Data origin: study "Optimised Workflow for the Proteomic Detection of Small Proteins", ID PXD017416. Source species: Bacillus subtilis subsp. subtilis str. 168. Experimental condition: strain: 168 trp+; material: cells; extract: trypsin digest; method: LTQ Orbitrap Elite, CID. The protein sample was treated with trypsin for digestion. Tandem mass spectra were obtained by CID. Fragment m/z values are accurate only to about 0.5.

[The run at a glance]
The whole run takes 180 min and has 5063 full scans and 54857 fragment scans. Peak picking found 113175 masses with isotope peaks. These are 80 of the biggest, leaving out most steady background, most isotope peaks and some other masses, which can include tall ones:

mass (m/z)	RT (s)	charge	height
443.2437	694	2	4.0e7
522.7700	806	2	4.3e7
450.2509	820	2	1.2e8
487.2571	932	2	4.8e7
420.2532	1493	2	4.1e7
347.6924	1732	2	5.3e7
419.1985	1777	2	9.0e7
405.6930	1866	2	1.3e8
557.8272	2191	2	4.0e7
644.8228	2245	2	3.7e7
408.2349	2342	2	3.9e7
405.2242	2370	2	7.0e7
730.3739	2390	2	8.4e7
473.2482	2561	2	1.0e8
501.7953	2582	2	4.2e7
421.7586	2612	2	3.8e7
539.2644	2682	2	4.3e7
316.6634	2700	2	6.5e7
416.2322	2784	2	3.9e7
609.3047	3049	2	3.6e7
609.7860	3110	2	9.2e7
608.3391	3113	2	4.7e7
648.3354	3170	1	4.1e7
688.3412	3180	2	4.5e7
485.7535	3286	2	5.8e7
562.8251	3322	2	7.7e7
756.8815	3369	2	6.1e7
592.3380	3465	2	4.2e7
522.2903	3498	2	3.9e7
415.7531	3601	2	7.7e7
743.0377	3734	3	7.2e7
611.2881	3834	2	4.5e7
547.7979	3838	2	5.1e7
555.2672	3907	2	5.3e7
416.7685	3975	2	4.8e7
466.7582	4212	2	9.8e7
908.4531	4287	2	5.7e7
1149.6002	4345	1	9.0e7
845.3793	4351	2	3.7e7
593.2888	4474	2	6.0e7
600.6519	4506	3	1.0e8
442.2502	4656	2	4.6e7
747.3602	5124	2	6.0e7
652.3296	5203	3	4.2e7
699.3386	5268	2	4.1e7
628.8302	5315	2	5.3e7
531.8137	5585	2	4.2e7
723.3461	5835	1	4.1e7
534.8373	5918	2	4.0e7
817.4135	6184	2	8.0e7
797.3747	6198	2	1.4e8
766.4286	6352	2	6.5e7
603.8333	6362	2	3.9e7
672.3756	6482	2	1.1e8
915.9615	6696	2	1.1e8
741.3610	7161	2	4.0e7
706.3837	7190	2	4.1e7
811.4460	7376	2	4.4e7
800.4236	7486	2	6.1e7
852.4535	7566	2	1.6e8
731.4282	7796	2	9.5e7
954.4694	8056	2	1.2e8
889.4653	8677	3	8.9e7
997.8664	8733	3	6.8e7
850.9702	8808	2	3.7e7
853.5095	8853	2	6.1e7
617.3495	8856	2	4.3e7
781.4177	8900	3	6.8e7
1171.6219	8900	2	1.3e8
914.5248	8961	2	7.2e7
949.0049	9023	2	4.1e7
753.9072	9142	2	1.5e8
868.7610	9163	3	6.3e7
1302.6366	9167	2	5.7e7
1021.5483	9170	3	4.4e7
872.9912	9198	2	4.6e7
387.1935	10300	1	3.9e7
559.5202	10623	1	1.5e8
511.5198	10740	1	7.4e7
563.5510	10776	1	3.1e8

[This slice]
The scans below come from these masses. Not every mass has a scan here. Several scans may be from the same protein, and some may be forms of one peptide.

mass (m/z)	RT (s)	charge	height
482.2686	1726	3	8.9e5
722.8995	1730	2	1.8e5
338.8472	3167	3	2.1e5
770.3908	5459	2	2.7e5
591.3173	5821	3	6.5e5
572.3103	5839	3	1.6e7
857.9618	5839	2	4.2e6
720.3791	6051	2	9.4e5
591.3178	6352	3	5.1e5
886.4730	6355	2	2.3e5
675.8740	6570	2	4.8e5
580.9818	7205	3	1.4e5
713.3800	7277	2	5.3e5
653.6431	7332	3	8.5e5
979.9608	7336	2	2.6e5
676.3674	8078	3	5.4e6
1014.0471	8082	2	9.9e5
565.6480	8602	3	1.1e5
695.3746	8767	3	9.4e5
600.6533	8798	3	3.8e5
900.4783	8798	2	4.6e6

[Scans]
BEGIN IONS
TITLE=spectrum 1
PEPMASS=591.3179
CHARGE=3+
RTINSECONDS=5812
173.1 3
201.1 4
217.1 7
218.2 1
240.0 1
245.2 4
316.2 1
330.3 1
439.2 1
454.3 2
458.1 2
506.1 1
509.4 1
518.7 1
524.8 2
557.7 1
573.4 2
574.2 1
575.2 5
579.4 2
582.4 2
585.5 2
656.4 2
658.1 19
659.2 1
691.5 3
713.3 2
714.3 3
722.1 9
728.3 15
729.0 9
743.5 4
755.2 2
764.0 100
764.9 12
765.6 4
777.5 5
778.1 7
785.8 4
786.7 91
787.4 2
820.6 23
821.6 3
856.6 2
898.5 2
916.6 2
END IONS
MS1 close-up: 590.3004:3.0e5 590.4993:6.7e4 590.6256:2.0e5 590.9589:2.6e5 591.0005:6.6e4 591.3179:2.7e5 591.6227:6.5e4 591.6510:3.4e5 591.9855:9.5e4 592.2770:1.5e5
Shortlist:
  TVEQPFTILSAPH[Carbamidomethyl]FK (fair, 70%)
Fragment ions: 173.1 (a2); 201.1 (b2); 458.1 (b4); 658.1 (y11^2+); 722.1 (y12^2+); 743.5 (y6); 777.5 (y13-18^2+); 786.7 (y13^2+); 856.6 (y7)

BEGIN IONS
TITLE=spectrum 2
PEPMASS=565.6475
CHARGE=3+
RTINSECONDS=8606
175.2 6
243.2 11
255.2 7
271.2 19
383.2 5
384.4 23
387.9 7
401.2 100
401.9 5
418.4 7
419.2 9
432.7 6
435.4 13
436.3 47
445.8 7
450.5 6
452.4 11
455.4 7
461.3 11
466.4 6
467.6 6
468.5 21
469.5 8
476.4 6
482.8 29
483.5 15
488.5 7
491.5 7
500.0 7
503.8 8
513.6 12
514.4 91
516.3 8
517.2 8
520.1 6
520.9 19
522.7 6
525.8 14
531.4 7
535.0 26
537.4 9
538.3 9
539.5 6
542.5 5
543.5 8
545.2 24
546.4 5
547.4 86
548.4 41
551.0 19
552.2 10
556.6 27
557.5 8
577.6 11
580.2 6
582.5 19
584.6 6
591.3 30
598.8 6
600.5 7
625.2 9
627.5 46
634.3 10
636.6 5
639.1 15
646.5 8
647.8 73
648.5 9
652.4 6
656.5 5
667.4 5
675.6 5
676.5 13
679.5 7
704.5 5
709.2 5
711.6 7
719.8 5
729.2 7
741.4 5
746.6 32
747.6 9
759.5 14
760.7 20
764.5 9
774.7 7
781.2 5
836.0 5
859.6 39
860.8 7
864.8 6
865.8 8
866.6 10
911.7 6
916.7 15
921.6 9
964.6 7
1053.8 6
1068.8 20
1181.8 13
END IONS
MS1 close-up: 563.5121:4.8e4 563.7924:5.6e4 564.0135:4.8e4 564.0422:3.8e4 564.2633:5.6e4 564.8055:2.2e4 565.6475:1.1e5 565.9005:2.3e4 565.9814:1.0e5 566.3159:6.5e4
Shortlist:
  KSIFSIMNFLLPER (firm, 99%)
Fragment ions: 175.2 (y1); 383.2 (y3-18); 401.2 (y3); 452.4 (b8-18^2+); 461.3 (b8^2+); 476.4 (b4); 514.4 (y4); 535.0 (b9^2+); 582.5 (b10-18^2+); 591.3 (b10^2+); 627.5 (y5); 639.1 (b11-18^2+); 647.8 (b11^2+); 676.5 (b6); 921.6 (b8); 1068.8 (b9); 1181.8 (b10)

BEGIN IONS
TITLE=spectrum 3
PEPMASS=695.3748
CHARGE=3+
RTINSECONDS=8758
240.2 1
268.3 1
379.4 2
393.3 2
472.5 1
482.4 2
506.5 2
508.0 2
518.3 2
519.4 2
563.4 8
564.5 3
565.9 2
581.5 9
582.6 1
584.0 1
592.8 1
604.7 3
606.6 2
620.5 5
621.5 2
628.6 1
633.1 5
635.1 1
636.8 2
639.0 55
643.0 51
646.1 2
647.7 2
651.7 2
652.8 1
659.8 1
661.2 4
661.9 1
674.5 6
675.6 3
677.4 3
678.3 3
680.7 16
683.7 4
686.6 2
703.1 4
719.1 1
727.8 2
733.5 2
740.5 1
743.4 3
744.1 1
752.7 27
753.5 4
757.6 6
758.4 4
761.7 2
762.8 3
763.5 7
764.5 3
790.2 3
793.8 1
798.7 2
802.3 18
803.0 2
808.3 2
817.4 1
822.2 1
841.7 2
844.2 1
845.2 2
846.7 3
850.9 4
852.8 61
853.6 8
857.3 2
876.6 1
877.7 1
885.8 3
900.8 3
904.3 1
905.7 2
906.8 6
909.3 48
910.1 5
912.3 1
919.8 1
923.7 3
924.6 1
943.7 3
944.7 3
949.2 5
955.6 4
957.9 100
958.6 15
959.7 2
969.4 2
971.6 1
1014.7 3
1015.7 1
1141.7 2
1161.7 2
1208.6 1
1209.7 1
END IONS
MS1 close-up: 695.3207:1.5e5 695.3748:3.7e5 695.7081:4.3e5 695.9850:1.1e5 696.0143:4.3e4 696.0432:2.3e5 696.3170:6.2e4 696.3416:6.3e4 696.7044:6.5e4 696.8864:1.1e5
Shortlist:
  [Carbamidomethyl]-LPITVVNEFAWHNLFAR (good, 85%)
Fragment ions: 393.3 (y3); 506.5 (y4); 508.0 (y8^2+); 581.5 (b5 or y9^2+); 620.5 (y5); 621.5 (y5 isotope); 639.0 (y16^3+); 680.7 (b6); 703.1 (y11^2+); 752.7 (y12^2+); 757.6 (y6); 758.4 (y6 isotope); 790.2 (b13^2+); 802.3 (y13^2+); 846.7 (b14^2+); 852.8 (y14^2+); 909.3 (y15^2+); 923.7 (b8); 924.6 (b8 isotope); 943.7 (y7); 944.7 (y7 isotope); 955.6 (b16^2+); 957.9 (y16^2+); 1014.7 (y8); 1015.7 (y8 isotope); 1141.7 (b10)

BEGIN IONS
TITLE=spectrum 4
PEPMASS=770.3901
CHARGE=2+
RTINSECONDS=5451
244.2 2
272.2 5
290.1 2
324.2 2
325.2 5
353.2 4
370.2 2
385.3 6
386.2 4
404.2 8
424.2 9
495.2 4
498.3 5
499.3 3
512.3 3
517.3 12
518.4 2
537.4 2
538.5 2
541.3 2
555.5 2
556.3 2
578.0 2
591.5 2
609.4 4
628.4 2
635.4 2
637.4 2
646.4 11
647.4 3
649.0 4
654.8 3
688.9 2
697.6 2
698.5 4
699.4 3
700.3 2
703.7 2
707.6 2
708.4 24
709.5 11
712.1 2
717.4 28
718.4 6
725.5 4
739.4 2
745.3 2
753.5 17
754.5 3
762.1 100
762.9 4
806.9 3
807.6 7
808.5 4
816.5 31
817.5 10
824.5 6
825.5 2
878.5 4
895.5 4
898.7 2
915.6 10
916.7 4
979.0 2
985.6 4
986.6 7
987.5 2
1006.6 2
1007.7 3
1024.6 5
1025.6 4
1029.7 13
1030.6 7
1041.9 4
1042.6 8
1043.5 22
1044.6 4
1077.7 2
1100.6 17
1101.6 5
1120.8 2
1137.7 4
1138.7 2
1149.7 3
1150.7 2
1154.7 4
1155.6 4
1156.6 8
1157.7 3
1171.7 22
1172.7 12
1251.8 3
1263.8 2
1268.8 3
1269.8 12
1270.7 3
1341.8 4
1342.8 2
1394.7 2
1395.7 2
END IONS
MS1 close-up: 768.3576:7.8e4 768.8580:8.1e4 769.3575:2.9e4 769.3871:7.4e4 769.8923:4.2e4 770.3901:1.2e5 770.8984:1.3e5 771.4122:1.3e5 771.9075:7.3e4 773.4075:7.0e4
Shortlist:
  [Carbamidomethyl]-TILIGGTEYAGEMK (tentative, 40%)
Fragment ions: 244.2 (a2); 272.2 (b2); 385.3 (b3); 498.3 (b4); 517.3 (y5-18); 518.4 (y5-18 isotope); 555.5 (b5); 698.5 (y6); 699.4 (y6 isotope); 824.5 (b8-18); 825.5 (b8-18 isotope); 1042.6 (y10)

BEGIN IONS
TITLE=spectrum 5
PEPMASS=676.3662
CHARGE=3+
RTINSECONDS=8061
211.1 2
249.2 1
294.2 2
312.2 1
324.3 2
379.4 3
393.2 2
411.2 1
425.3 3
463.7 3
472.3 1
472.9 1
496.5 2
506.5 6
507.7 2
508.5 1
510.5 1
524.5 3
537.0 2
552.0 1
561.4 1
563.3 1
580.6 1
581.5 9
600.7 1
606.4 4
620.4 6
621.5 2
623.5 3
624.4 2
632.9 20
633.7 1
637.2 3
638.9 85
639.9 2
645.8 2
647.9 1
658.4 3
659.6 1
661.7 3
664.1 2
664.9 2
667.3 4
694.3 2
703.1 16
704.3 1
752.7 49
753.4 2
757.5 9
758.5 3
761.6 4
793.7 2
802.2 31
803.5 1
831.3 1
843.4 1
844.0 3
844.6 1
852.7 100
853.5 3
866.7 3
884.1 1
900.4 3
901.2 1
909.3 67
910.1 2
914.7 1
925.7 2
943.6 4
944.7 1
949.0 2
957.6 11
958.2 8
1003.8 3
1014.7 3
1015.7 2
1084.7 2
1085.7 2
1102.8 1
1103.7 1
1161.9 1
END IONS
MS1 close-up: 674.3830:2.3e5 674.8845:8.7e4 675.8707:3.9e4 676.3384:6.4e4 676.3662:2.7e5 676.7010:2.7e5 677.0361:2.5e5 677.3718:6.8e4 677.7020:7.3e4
Against scan 3, this peptide measures about 57.03 Da lighter. Recurring here: scan 3's y8, y11^2+, y12^2+, y13^2+, y14^2+, y15^2+, y16^2+ and y16^3+. Moved by the same mass, divided by the ion's charge: scan 3's b6 to 623.5, b8 to 866.7, b13^2+ to 761.6.
Shortlist:
  LPITVVNEFAWHNLFAR (firm, 99%)
Fragment ions: 211.1 (b2); 324.3 (b3); 379.4 (y6^2+); 393.2 (y3); 524.5 (b5); 581.5 (y9^2+); 620.4 (y5); 621.5 (y5 isotope); 623.5 (b6); 632.9 (y16-18^3+); 638.9 (y16^3+); 703.1 (y11^2+); 752.7 (y12^2+); 757.5 (y6); 758.5 (y6 isotope); 761.6 (b13^2+); 802.2 (y13^2+); 852.7 (y14^2+); 866.7 (b8); 909.3 (y15^2+); 943.6 (y7); 944.7 (y7 isotope); 957.6 (y16^2+); 1014.7 (y8); 1015.7 (y8 isotope)

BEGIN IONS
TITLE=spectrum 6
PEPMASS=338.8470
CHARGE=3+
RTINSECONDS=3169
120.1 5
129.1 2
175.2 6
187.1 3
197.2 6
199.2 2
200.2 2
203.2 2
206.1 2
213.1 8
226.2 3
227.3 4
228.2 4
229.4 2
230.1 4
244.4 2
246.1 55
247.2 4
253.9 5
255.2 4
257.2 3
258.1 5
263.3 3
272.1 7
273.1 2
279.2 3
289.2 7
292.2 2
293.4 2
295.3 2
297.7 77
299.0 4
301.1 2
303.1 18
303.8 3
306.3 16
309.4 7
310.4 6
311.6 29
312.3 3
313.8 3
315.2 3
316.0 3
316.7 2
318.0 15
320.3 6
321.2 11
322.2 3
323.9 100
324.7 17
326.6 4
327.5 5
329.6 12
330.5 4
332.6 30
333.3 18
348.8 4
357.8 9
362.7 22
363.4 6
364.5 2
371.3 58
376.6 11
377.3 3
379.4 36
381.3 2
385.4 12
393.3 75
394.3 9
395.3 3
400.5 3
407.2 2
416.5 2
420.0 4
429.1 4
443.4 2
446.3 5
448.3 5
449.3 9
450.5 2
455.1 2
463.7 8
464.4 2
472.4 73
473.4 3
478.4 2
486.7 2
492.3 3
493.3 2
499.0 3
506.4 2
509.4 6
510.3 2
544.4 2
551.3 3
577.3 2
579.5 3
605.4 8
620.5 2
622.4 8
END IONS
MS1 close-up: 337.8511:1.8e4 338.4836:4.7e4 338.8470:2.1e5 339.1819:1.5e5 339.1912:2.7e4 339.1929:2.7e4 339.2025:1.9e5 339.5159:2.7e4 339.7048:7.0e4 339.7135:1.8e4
Relative to scan 5, the neutral mass is about 1012.56 Da lighter. Recurring here: that scan's y3, y5 and y6^2+.
Shortlist:
  AWHNLFAR (firm, 99%)
Fragment ions: 120.1 (Imm-F); 175.2 (y1); 246.1 (y2); 258.1 (b2); 311.6 (b5^2+); 379.4 (y6^2+); 385.4 (b6^2+); 393.3 (y3); 394.3 (y3 isotope); 472.4 (y7^2+); 506.4 (y4); 620.5 (y5); 622.4 (b5)

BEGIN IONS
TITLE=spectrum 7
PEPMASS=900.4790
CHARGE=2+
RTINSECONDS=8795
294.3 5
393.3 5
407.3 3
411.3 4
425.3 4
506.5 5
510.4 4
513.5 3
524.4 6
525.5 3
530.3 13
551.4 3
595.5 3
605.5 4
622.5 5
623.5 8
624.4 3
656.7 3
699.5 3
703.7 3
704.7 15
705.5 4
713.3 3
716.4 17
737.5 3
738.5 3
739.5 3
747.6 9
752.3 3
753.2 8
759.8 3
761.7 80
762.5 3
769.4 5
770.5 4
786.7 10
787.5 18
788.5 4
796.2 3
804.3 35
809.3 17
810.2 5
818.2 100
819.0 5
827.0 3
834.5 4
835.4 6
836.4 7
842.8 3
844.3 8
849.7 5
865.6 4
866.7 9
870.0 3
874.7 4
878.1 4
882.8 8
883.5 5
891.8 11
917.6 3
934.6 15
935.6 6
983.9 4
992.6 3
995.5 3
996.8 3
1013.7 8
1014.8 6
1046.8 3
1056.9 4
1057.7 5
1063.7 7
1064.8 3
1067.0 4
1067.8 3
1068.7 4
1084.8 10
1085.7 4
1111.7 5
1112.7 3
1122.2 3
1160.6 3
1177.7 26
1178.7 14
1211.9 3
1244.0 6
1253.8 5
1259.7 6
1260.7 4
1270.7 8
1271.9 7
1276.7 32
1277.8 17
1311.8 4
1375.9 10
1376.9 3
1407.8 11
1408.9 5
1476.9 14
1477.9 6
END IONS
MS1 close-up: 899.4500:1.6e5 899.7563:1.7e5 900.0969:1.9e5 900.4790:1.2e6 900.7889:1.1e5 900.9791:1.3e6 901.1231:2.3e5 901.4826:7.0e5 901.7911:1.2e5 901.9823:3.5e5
Relative to scan 5, this peptide measures about 227.13 Da lighter. Recurring here: scan 5's b5, b6, b8 and b13^2+. Moved by the same mass: that scan's y5 to 393.3 (y3 here), y6 to 530.3 (y4 here), y7 to 716.4 (y5 here), y8 to 787.5 (y6 here).
Shortlist:
  LPITVVNEFAWHNLF (firm, 99%)
Fragment ions: 393.3 (y3); 407.3 (b4-18); 425.3 (b4); 506.5 (b5-18); 524.4 (b5); 525.5 (b5 isotope); 530.3 (y4); 595.5 (a6); 605.5 (b6-18); 623.5 (b6); 624.4 (b6 isotope); 699.5 (y5-17); 704.7 (b12^2+); 716.4 (y5); 737.5 (b7); 761.7 (b13^2+); 769.4 (y6-18); 786.7 (y13-18^2+); 787.5 (y6); 788.5 (y6 isotope); 818.2 (b14^2+); 866.7 (b8); 891.8 (precursor-18^2+); 917.6 (y7-17); 934.6 (y7); 935.6 (y7 isotope); 1013.7 (b9); 1014.8 (b9 isotope); 1063.7 (y8); 1064.8 (y8 isotope); 1084.8 (b10); 1085.7 (b10 isotope); 1160.6 (y9-17); 1177.7 (y9); 1178.7 (y9 isotope); 1253.8 (b11-17); 1259.7 (y10-17); 1260.7 (y10-17 isotope); 1270.7 (b11); 1271.9 (b11 isotope); 1276.7 (y10); 1277.8 (y10 isotope); 1375.9 (y11); 1376.9 (y11 isotope); 1407.8 (b12); 1408.9 (b12 isotope); 1476.9 (y12); 1477.9 (y12 isotope)

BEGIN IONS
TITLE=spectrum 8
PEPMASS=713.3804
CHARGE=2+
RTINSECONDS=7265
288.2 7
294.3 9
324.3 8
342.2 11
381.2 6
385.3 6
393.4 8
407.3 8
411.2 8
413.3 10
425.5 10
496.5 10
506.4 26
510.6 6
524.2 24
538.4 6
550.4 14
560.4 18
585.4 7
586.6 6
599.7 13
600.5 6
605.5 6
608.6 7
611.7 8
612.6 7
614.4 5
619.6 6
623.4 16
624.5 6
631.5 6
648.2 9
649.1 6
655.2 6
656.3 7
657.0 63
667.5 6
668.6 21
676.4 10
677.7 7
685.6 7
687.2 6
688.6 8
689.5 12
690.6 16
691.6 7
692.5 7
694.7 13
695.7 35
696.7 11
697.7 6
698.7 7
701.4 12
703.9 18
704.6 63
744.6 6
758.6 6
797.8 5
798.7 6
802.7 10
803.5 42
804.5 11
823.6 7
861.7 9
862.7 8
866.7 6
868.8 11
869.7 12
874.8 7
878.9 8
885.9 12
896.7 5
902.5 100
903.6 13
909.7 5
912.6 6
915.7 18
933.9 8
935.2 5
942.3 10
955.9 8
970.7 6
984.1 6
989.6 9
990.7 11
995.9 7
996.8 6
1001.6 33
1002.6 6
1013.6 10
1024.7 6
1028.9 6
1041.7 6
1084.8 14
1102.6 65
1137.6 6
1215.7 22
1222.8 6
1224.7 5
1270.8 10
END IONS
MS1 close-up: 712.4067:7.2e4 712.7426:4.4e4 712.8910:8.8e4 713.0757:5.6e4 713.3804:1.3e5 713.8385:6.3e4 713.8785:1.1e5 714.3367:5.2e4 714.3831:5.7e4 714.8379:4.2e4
Compared with scan 7, this peptide measures about 374.20 Da lighter. Recurring here: that scan's b4, b6, b8, b9, b10 and b11. Moved by the same mass: that scan's y5 to 342.2 (y2 here), y6 to 413.3 (y3 here), y7 to 560.4 (y4 here), y8 to 689.5 (y5 here), y9 to 803.5 (y6 here).
Shortlist:
  LPITVVNEFAWH (firm, 99%)
Fragment ions: 342.2 (y2); 407.3 (b4-18); 413.3 (y3); 425.5 (b4); 496.5 (a5); 506.4 (b5-18); 560.4 (y4); 605.5 (b6-18); 623.4 (b6); 624.5 (b6 isotope); 657.0 (y11^2+); 689.5 (y5); 704.6 (precursor-18^2+); 803.5 (y6); 804.5 (y6 isotope); 866.7 (b8); 902.5 (y7); 903.6 (y7 isotope); 1001.6 (y8); 1002.6 (y8 isotope); 1013.6 (b9); 1084.8 (b10); 1102.6 (y9); 1215.7 (y10); 1270.8 (b11)

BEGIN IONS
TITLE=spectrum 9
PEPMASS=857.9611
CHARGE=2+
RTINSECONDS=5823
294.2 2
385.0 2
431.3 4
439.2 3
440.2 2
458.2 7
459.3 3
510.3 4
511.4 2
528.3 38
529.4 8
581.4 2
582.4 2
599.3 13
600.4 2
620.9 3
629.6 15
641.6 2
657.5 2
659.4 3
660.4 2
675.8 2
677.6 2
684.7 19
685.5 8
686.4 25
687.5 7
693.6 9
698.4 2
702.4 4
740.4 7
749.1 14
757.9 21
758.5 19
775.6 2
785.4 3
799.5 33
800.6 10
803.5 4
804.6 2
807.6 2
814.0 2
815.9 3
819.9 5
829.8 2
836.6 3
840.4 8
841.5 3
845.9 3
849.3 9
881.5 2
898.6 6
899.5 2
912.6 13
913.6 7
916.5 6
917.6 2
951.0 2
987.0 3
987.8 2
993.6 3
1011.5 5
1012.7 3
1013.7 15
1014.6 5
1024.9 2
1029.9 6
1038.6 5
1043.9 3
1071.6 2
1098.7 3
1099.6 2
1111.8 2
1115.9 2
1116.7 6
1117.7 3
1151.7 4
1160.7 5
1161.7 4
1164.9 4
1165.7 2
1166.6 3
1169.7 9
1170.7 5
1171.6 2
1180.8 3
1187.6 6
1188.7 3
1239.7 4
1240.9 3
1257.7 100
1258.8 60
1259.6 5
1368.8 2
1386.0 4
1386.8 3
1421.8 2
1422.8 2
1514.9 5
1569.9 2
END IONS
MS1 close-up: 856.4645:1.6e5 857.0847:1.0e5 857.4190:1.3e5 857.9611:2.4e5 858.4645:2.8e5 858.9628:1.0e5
Shortlist:
  TVEQPFTILSAPHFK (firm, 99%)
Fragment ions: 294.2 (y2); 431.3 (y3); 458.2 (b4); 459.3 (b4 isotope); 510.3 (y4-18); 528.3 (y4); 529.4 (y4 isotope); 582.4 (y5-17); 599.3 (y5); 600.4 (y5 isotope); 629.6 (y11^2+); 686.4 (y6); 687.5 (y6 isotope); 693.6 (y12^2+); 702.4 (b6); 749.1 (y13-18^2+); 757.9 (y13^2+); 785.4 (b7-18); 799.5 (y7); 800.6 (y7 isotope); 803.5 (b7); 804.6 (b7 isotope); 849.3 (precursor-18^2+); 898.6 (b8-18); 912.6 (y8); 913.6 (y8 isotope); 916.5 (b8); 917.6 (b8 isotope); 1013.7 (y9); 1014.6 (y9 isotope); 1098.7 (b10-18); 1116.7 (b10); 1117.7 (b10 isotope); 1160.7 (y10); 1161.7 (y10 isotope); 1169.7 (b11-18); 1187.6 (b11); 1188.7 (b11 isotope); 1239.7 (y11-18); 1240.9 (y11-18 isotope); 1257.7 (y11); 1258.8 (y11 isotope); 1421.8 (b13); 1422.8 (b13 isotope); 1514.9 (y13)

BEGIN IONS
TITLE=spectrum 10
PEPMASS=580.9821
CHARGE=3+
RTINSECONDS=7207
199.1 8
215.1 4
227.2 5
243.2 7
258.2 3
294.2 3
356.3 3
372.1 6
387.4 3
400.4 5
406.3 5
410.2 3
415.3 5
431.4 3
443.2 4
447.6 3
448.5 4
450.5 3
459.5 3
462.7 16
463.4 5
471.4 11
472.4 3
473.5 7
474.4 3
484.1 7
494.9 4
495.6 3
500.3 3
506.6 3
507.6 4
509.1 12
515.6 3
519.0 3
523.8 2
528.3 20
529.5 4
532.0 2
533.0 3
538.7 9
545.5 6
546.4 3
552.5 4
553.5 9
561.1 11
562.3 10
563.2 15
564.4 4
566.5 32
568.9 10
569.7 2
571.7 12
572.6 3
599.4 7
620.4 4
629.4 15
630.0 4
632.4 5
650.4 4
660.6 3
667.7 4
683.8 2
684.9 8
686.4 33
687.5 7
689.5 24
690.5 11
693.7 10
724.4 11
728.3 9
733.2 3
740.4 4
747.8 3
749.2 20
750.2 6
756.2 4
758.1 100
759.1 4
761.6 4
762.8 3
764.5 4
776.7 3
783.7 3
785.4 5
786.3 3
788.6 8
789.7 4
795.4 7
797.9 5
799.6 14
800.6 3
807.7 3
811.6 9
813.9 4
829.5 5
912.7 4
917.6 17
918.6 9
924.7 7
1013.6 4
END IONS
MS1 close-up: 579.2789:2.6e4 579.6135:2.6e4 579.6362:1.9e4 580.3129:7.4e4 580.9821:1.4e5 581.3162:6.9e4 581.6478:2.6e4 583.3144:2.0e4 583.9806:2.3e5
Compared with scan 9, the neutral mass is about 26.02 Da heavier. The peaks in common include scan 9's y5, y6, y7, y8, y9, y11^2+, y12^2+ and y13^2+. Moved by the same mass: scan 9's b6 to 728.3, b7 to 829.5.
Shortlist:
  [Delta:H(2)C(2)]-TVEQPFTILSAPHFK (good, 85%)
Fragment ions: 199.1 (a2); 227.2 (b2); 294.2 (y2); 356.3 (b3); 462.7 (y12^3+ or b8-18^2+); 528.3 (y4); 529.5 (y4 isotope); 538.7 (y14^3+); 563.2 (b5-18 or b10-18^2+); 571.7 (b10^2+ or y10-18^2+); 599.4 (y5); 629.4 (y11^2+); 686.4 (y6); 687.5 (y6 isotope); 693.7 (y12^2+); 724.4 (b13^2+); 728.3 (b6); 758.1 (y13^2+); 799.6 (y7); 800.6 (y7 isotope); 829.5 (b7); 912.7 (y8); 1013.6 (y9)

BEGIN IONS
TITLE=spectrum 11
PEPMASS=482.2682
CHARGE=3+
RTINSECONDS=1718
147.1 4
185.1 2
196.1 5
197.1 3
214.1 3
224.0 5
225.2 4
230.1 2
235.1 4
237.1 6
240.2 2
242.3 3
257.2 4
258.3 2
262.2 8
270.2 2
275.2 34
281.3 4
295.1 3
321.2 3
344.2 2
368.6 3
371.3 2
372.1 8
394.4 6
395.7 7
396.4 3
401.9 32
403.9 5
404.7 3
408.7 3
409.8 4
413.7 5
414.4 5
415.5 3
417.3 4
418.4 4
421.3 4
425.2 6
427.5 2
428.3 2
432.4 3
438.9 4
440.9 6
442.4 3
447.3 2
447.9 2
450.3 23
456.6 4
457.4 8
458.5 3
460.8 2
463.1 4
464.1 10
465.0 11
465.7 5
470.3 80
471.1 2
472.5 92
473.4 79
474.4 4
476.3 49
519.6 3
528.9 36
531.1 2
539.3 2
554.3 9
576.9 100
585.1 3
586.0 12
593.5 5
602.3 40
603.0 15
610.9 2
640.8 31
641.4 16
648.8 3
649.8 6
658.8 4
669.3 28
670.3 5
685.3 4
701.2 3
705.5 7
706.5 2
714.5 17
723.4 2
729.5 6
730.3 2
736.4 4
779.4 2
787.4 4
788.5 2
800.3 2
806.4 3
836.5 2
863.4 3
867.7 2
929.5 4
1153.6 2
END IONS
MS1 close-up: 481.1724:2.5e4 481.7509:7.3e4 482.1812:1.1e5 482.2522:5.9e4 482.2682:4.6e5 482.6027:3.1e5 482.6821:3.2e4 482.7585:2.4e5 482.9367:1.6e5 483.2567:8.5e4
Shortlist:
  QLFIRPEGNDKK (firm, 99%)
Fragment ions: 147.1 (y1); 242.3 (b2); 275.2 (y2); 401.9 (y10^3+); 464.1 (y8-17^2+); 472.5 (y8^2+); 476.3 (precursor-18^3+); 528.9 (y9^2+); 576.9 (b10-18^2+); 586.0 (b10^2+); 602.3 (y10^2+); 640.8 (b11-18^2+); 787.4 (y7); 788.5 (y7 isotope)

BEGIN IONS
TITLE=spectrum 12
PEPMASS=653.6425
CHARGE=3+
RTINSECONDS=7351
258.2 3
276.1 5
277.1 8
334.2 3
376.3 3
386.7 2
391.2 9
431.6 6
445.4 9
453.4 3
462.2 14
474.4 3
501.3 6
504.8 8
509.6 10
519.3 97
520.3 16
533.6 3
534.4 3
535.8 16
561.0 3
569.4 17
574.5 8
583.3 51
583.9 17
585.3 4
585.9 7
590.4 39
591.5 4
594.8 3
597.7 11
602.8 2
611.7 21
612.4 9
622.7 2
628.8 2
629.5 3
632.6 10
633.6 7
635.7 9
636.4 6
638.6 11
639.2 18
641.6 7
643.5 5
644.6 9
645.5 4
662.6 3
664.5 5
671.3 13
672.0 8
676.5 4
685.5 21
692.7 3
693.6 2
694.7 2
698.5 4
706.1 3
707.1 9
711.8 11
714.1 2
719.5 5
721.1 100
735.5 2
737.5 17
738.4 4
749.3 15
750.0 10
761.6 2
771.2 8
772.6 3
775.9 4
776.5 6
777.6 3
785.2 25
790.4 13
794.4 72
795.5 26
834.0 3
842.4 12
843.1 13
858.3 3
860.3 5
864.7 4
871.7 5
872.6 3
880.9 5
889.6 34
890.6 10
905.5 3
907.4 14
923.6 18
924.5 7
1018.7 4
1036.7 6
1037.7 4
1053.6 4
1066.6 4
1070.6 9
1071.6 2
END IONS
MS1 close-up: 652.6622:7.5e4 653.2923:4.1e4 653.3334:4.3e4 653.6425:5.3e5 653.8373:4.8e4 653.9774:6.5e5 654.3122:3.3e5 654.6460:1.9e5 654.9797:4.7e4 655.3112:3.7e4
Shortlist:
  ERDELFVFEGFAGADEK (firm, 99%)
Fragment ions: 276.1 (y2); 391.2 (y3); 445.4 (b7^2+ or y4-17); 462.2 (y4 or y9^2+); 519.3 (y5); 520.3 (y5 isotope); 535.8 (y10^2+); 574.5 (b9-18^2+); 583.3 (b9^2+); 590.4 (y6); 591.5 (y6 isotope); 611.7 (b10^2+); 643.5 (b5); 685.5 (b11^2+); 721.1 (b12^2+); 737.5 (y7); 738.4 (y7 isotope); 749.3 (b13^2+); 785.2 (b14^2+); 790.4 (b6); 794.4 (y8); 795.5 (y8 isotope); 842.4 (b15^2+); 889.6 (b7); 890.6 (b7 isotope); 923.6 (y9); 924.5 (y9 isotope); 1036.7 (b8); 1037.7 (b8 isotope); 1070.6 (y10); 1071.6 (y10 isotope)

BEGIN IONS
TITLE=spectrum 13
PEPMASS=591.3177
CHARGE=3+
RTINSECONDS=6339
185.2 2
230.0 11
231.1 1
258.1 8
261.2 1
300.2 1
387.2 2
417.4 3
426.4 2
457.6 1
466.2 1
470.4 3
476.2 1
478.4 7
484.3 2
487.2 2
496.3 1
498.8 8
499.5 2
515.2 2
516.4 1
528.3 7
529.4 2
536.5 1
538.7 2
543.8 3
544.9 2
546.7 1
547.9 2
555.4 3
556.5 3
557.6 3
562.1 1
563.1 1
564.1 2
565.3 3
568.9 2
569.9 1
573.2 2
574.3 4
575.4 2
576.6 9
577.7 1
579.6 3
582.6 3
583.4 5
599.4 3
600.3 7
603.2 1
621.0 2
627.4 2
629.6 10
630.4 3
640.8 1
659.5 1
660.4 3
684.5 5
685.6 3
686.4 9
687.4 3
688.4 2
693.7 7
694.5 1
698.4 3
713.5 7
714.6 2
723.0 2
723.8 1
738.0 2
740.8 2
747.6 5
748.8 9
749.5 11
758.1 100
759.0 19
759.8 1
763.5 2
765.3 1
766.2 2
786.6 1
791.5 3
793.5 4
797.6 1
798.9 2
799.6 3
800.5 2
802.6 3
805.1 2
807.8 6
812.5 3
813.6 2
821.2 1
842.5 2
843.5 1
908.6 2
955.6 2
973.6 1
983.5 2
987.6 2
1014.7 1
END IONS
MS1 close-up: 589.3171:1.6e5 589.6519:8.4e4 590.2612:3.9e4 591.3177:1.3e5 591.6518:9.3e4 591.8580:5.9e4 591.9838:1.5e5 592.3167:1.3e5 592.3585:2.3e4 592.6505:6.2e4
Against scan 9, the neutral mass is about 57.02 Da heavier. The peaks in common include scan 9's y4, y5, y6, y11^2+ and y13^2+.
Shortlist:
  [Carbamidomethyl]-TVEQPFTILSAPHFK (good, 85%)
Fragment ions: 230.0 (a2); 258.1 (b2); 528.3 (y4); 529.4 (y4 isotope); 543.8 (b9^2+); 599.4 (y5); 629.6 (y11^2+); 686.4 (y6); 687.4 (y6 isotope); 748.8 (y13-18^2+); 758.1 (y13^2+)

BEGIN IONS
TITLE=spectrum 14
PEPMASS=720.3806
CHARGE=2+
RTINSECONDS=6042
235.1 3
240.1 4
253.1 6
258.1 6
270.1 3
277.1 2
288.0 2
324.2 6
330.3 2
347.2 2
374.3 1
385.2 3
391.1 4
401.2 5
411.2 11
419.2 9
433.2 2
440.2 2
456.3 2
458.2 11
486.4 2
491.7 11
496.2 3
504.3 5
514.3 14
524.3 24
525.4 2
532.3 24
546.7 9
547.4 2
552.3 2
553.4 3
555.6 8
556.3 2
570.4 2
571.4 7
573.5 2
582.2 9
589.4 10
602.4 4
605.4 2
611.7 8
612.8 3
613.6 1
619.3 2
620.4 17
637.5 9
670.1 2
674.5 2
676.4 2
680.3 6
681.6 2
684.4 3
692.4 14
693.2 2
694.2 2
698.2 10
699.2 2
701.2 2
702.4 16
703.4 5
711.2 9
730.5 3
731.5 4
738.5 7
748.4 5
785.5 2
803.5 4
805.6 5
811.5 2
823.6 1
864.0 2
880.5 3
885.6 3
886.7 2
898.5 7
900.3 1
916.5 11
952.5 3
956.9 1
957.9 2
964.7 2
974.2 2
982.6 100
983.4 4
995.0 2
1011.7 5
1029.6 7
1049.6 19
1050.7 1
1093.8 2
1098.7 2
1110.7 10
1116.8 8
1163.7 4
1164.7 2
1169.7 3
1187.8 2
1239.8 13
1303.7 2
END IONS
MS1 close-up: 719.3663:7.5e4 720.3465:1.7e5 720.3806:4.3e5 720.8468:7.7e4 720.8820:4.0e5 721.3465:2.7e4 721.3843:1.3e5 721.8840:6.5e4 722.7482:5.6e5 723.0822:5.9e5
Compared with scan 9, the neutral mass is about 275.16 Da lighter. The peaks in common include scan 9's b4, b6, b7, b8, b10 and b11. Moved by the same mass: that scan's y4 to 253.1 (y2 here), y5 to 324.2 (y3 here), y6 to 411.2 (y4 here), y7 to 524.3 (y5 here), y8 to 637.5 (y6 here).
Shortlist:
  TVEQPFTILSAPH (firm, 99%)
Fragment ions: 235.1 (y2-18); 253.1 (y2); 324.2 (y3); 330.3 (b3); 411.2 (y4); 458.2 (b4); 491.7 (y9^2+); 524.3 (y5); 525.4 (y5 isotope); 620.4 (y11^2+); 637.5 (y6); 674.5 (a6); 684.4 (b6-18); 702.4 (b6); 703.4 (b6 isotope); 711.2 (precursor-18^2+); 738.5 (y7); 803.5 (b7); 885.6 (y8); 886.7 (y8 isotope); 898.5 (b8-18); 916.5 (b8); 964.7 (y9-18); 982.6 (y9); 1011.7 (b9-18); 1029.6 (b9); 1110.7 (y10); 1116.8 (b10); 1169.7 (b11-18); 1187.8 (b11); 1239.8 (y11)

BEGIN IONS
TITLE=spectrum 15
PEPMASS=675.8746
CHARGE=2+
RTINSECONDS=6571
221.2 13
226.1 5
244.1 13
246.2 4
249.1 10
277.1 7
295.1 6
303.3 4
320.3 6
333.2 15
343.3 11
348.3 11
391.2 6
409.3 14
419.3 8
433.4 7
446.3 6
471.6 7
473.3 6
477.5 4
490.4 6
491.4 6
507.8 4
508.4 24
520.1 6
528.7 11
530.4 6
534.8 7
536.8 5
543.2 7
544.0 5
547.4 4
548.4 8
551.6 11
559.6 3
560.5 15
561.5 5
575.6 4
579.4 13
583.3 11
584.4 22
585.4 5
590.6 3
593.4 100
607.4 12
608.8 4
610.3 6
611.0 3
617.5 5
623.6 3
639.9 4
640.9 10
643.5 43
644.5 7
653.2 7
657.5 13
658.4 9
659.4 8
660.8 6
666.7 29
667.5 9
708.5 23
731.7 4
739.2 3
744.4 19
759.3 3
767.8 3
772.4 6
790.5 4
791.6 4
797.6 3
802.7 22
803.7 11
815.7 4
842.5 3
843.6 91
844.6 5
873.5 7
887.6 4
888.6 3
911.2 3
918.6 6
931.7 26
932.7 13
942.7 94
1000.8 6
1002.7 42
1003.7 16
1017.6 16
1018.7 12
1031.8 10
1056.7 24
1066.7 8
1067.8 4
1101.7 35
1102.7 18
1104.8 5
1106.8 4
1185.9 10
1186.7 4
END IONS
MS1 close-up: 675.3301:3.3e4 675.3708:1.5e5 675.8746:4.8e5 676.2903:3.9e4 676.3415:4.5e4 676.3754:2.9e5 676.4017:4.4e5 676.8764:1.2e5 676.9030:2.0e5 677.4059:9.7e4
Shortlist:
  YRLPITVVNEF (firm, 99%)
Fragment ions: 303.3 (b2-17); 320.3 (b2); 391.2 (y3-18); 409.3 (y3); 433.4 (b3); 490.4 (y4-18); 491.4 (y4-17); 508.4 (y4); 530.4 (b4); 593.4 (b10^2+); 607.4 (y5); 643.5 (b5); 644.5 (b5 isotope); 708.5 (y6); 744.4 (b6); 843.6 (b7); 844.6 (b7 isotope); 918.6 (y8); 942.7 (b8); 1031.8 (y9); 1056.7 (b9)

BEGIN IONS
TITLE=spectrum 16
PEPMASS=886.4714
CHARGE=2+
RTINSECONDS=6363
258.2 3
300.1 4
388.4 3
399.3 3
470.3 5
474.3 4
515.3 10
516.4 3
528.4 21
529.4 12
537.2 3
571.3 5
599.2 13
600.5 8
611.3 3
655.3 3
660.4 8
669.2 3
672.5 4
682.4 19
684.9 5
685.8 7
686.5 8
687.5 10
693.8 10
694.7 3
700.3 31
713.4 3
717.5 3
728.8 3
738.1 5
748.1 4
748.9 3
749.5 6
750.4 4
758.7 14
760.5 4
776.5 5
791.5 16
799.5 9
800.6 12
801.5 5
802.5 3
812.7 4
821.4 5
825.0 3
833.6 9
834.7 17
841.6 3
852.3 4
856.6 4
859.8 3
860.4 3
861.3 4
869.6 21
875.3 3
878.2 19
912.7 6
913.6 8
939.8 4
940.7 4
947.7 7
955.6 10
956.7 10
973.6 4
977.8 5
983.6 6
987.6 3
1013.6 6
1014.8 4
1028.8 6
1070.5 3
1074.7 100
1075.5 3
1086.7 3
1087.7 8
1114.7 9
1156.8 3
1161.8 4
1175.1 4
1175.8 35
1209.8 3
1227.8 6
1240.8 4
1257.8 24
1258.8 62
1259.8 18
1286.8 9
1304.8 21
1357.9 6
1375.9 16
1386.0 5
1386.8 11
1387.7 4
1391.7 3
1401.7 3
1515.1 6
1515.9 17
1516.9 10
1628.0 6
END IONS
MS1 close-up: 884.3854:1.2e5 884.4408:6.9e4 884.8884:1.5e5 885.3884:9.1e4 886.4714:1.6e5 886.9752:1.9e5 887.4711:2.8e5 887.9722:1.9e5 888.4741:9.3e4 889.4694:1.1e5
Same neutral mass as scan 13, in a different charge state and at about the same time. Shared peaks include scan 13's b2, y4, y5 and y6.
Shortlist:
  [Carbamidomethyl]-TVEQPFTILSAPHFK (fair, 70%)
Fragment ions: 258.2 (b2); 515.3 (b4); 516.4 (b4 isotope); 528.4 (y4); 599.2 (y5); 686.5 (y6); 693.8 (y12^2+); 799.5 (y7); 860.4 (b7); 912.7 (y8); 955.6 (b8-18); 973.6 (b8); 1013.6 (y9); 1014.8 (y9 isotope); 1086.7 (b9); 1156.8 (b10-17); 1227.8 (b11-17); 1240.8 (y11-17); 1257.8 (y11); 1386.0 (y12)

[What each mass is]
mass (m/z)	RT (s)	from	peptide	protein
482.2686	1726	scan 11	QLFIRPEGNDKK	pckA
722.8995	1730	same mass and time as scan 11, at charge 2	QLFIRPEGNDKK	pckA
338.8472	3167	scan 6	AWHNLFAR	pckA
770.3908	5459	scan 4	[Carbamidomethyl]-TILIGGTEYAGEMK (only a guess)	pckA, if the peptide is right
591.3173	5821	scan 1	TVEQPFTILSAPH[Carbamidomethyl]FK (uncertain)	pckA, if the peptide is right
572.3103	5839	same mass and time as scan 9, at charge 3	TVEQPFTILSAPHFK	pckA
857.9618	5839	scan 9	TVEQPFTILSAPHFK	pckA
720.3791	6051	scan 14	TVEQPFTILSAPH	pckA
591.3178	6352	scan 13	[Carbamidomethyl]-TVEQPFTILSAPHFK	pckA
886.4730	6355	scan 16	[Carbamidomethyl]-TVEQPFTILSAPHFK (uncertain)	pckA, if the peptide is right
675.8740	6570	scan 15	YRLPITVVNEF	pckA
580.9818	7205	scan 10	[Delta:H(2)C(2)]-TVEQPFTILSAPHFK	pckA
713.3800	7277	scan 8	LPITVVNEFAWH	pckA
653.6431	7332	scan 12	ERDELFVFEGFAGADEK	pckA
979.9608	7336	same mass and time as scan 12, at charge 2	ERDELFVFEGFAGADEK	pckA
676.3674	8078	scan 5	LPITVVNEFAWHNLFAR	pckA
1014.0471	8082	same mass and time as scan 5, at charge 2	LPITVVNEFAWHNLFAR	pckA
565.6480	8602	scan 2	KSIFSIMNFLLPER	pckA
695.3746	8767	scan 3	[Carbamidomethyl]-LPITVVNEFAWHNLFAR	pckA
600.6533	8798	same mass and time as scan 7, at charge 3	LPITVVNEFAWHNLF	pckA
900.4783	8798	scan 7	LPITVVNEFAWHNLF	pckA

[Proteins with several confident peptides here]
- Scans 2, 3, 5, 6, 7, 8, 9, 10, 11, 12, 13, 14 and 15: 10 peptides of Phosphoenolpyruvate carboxykinase (ATP) (pckA, P54418). These scans cover residues 100-162 and 198-211 of its 527 residues. Scans 1, 4 and 16 may belong here too.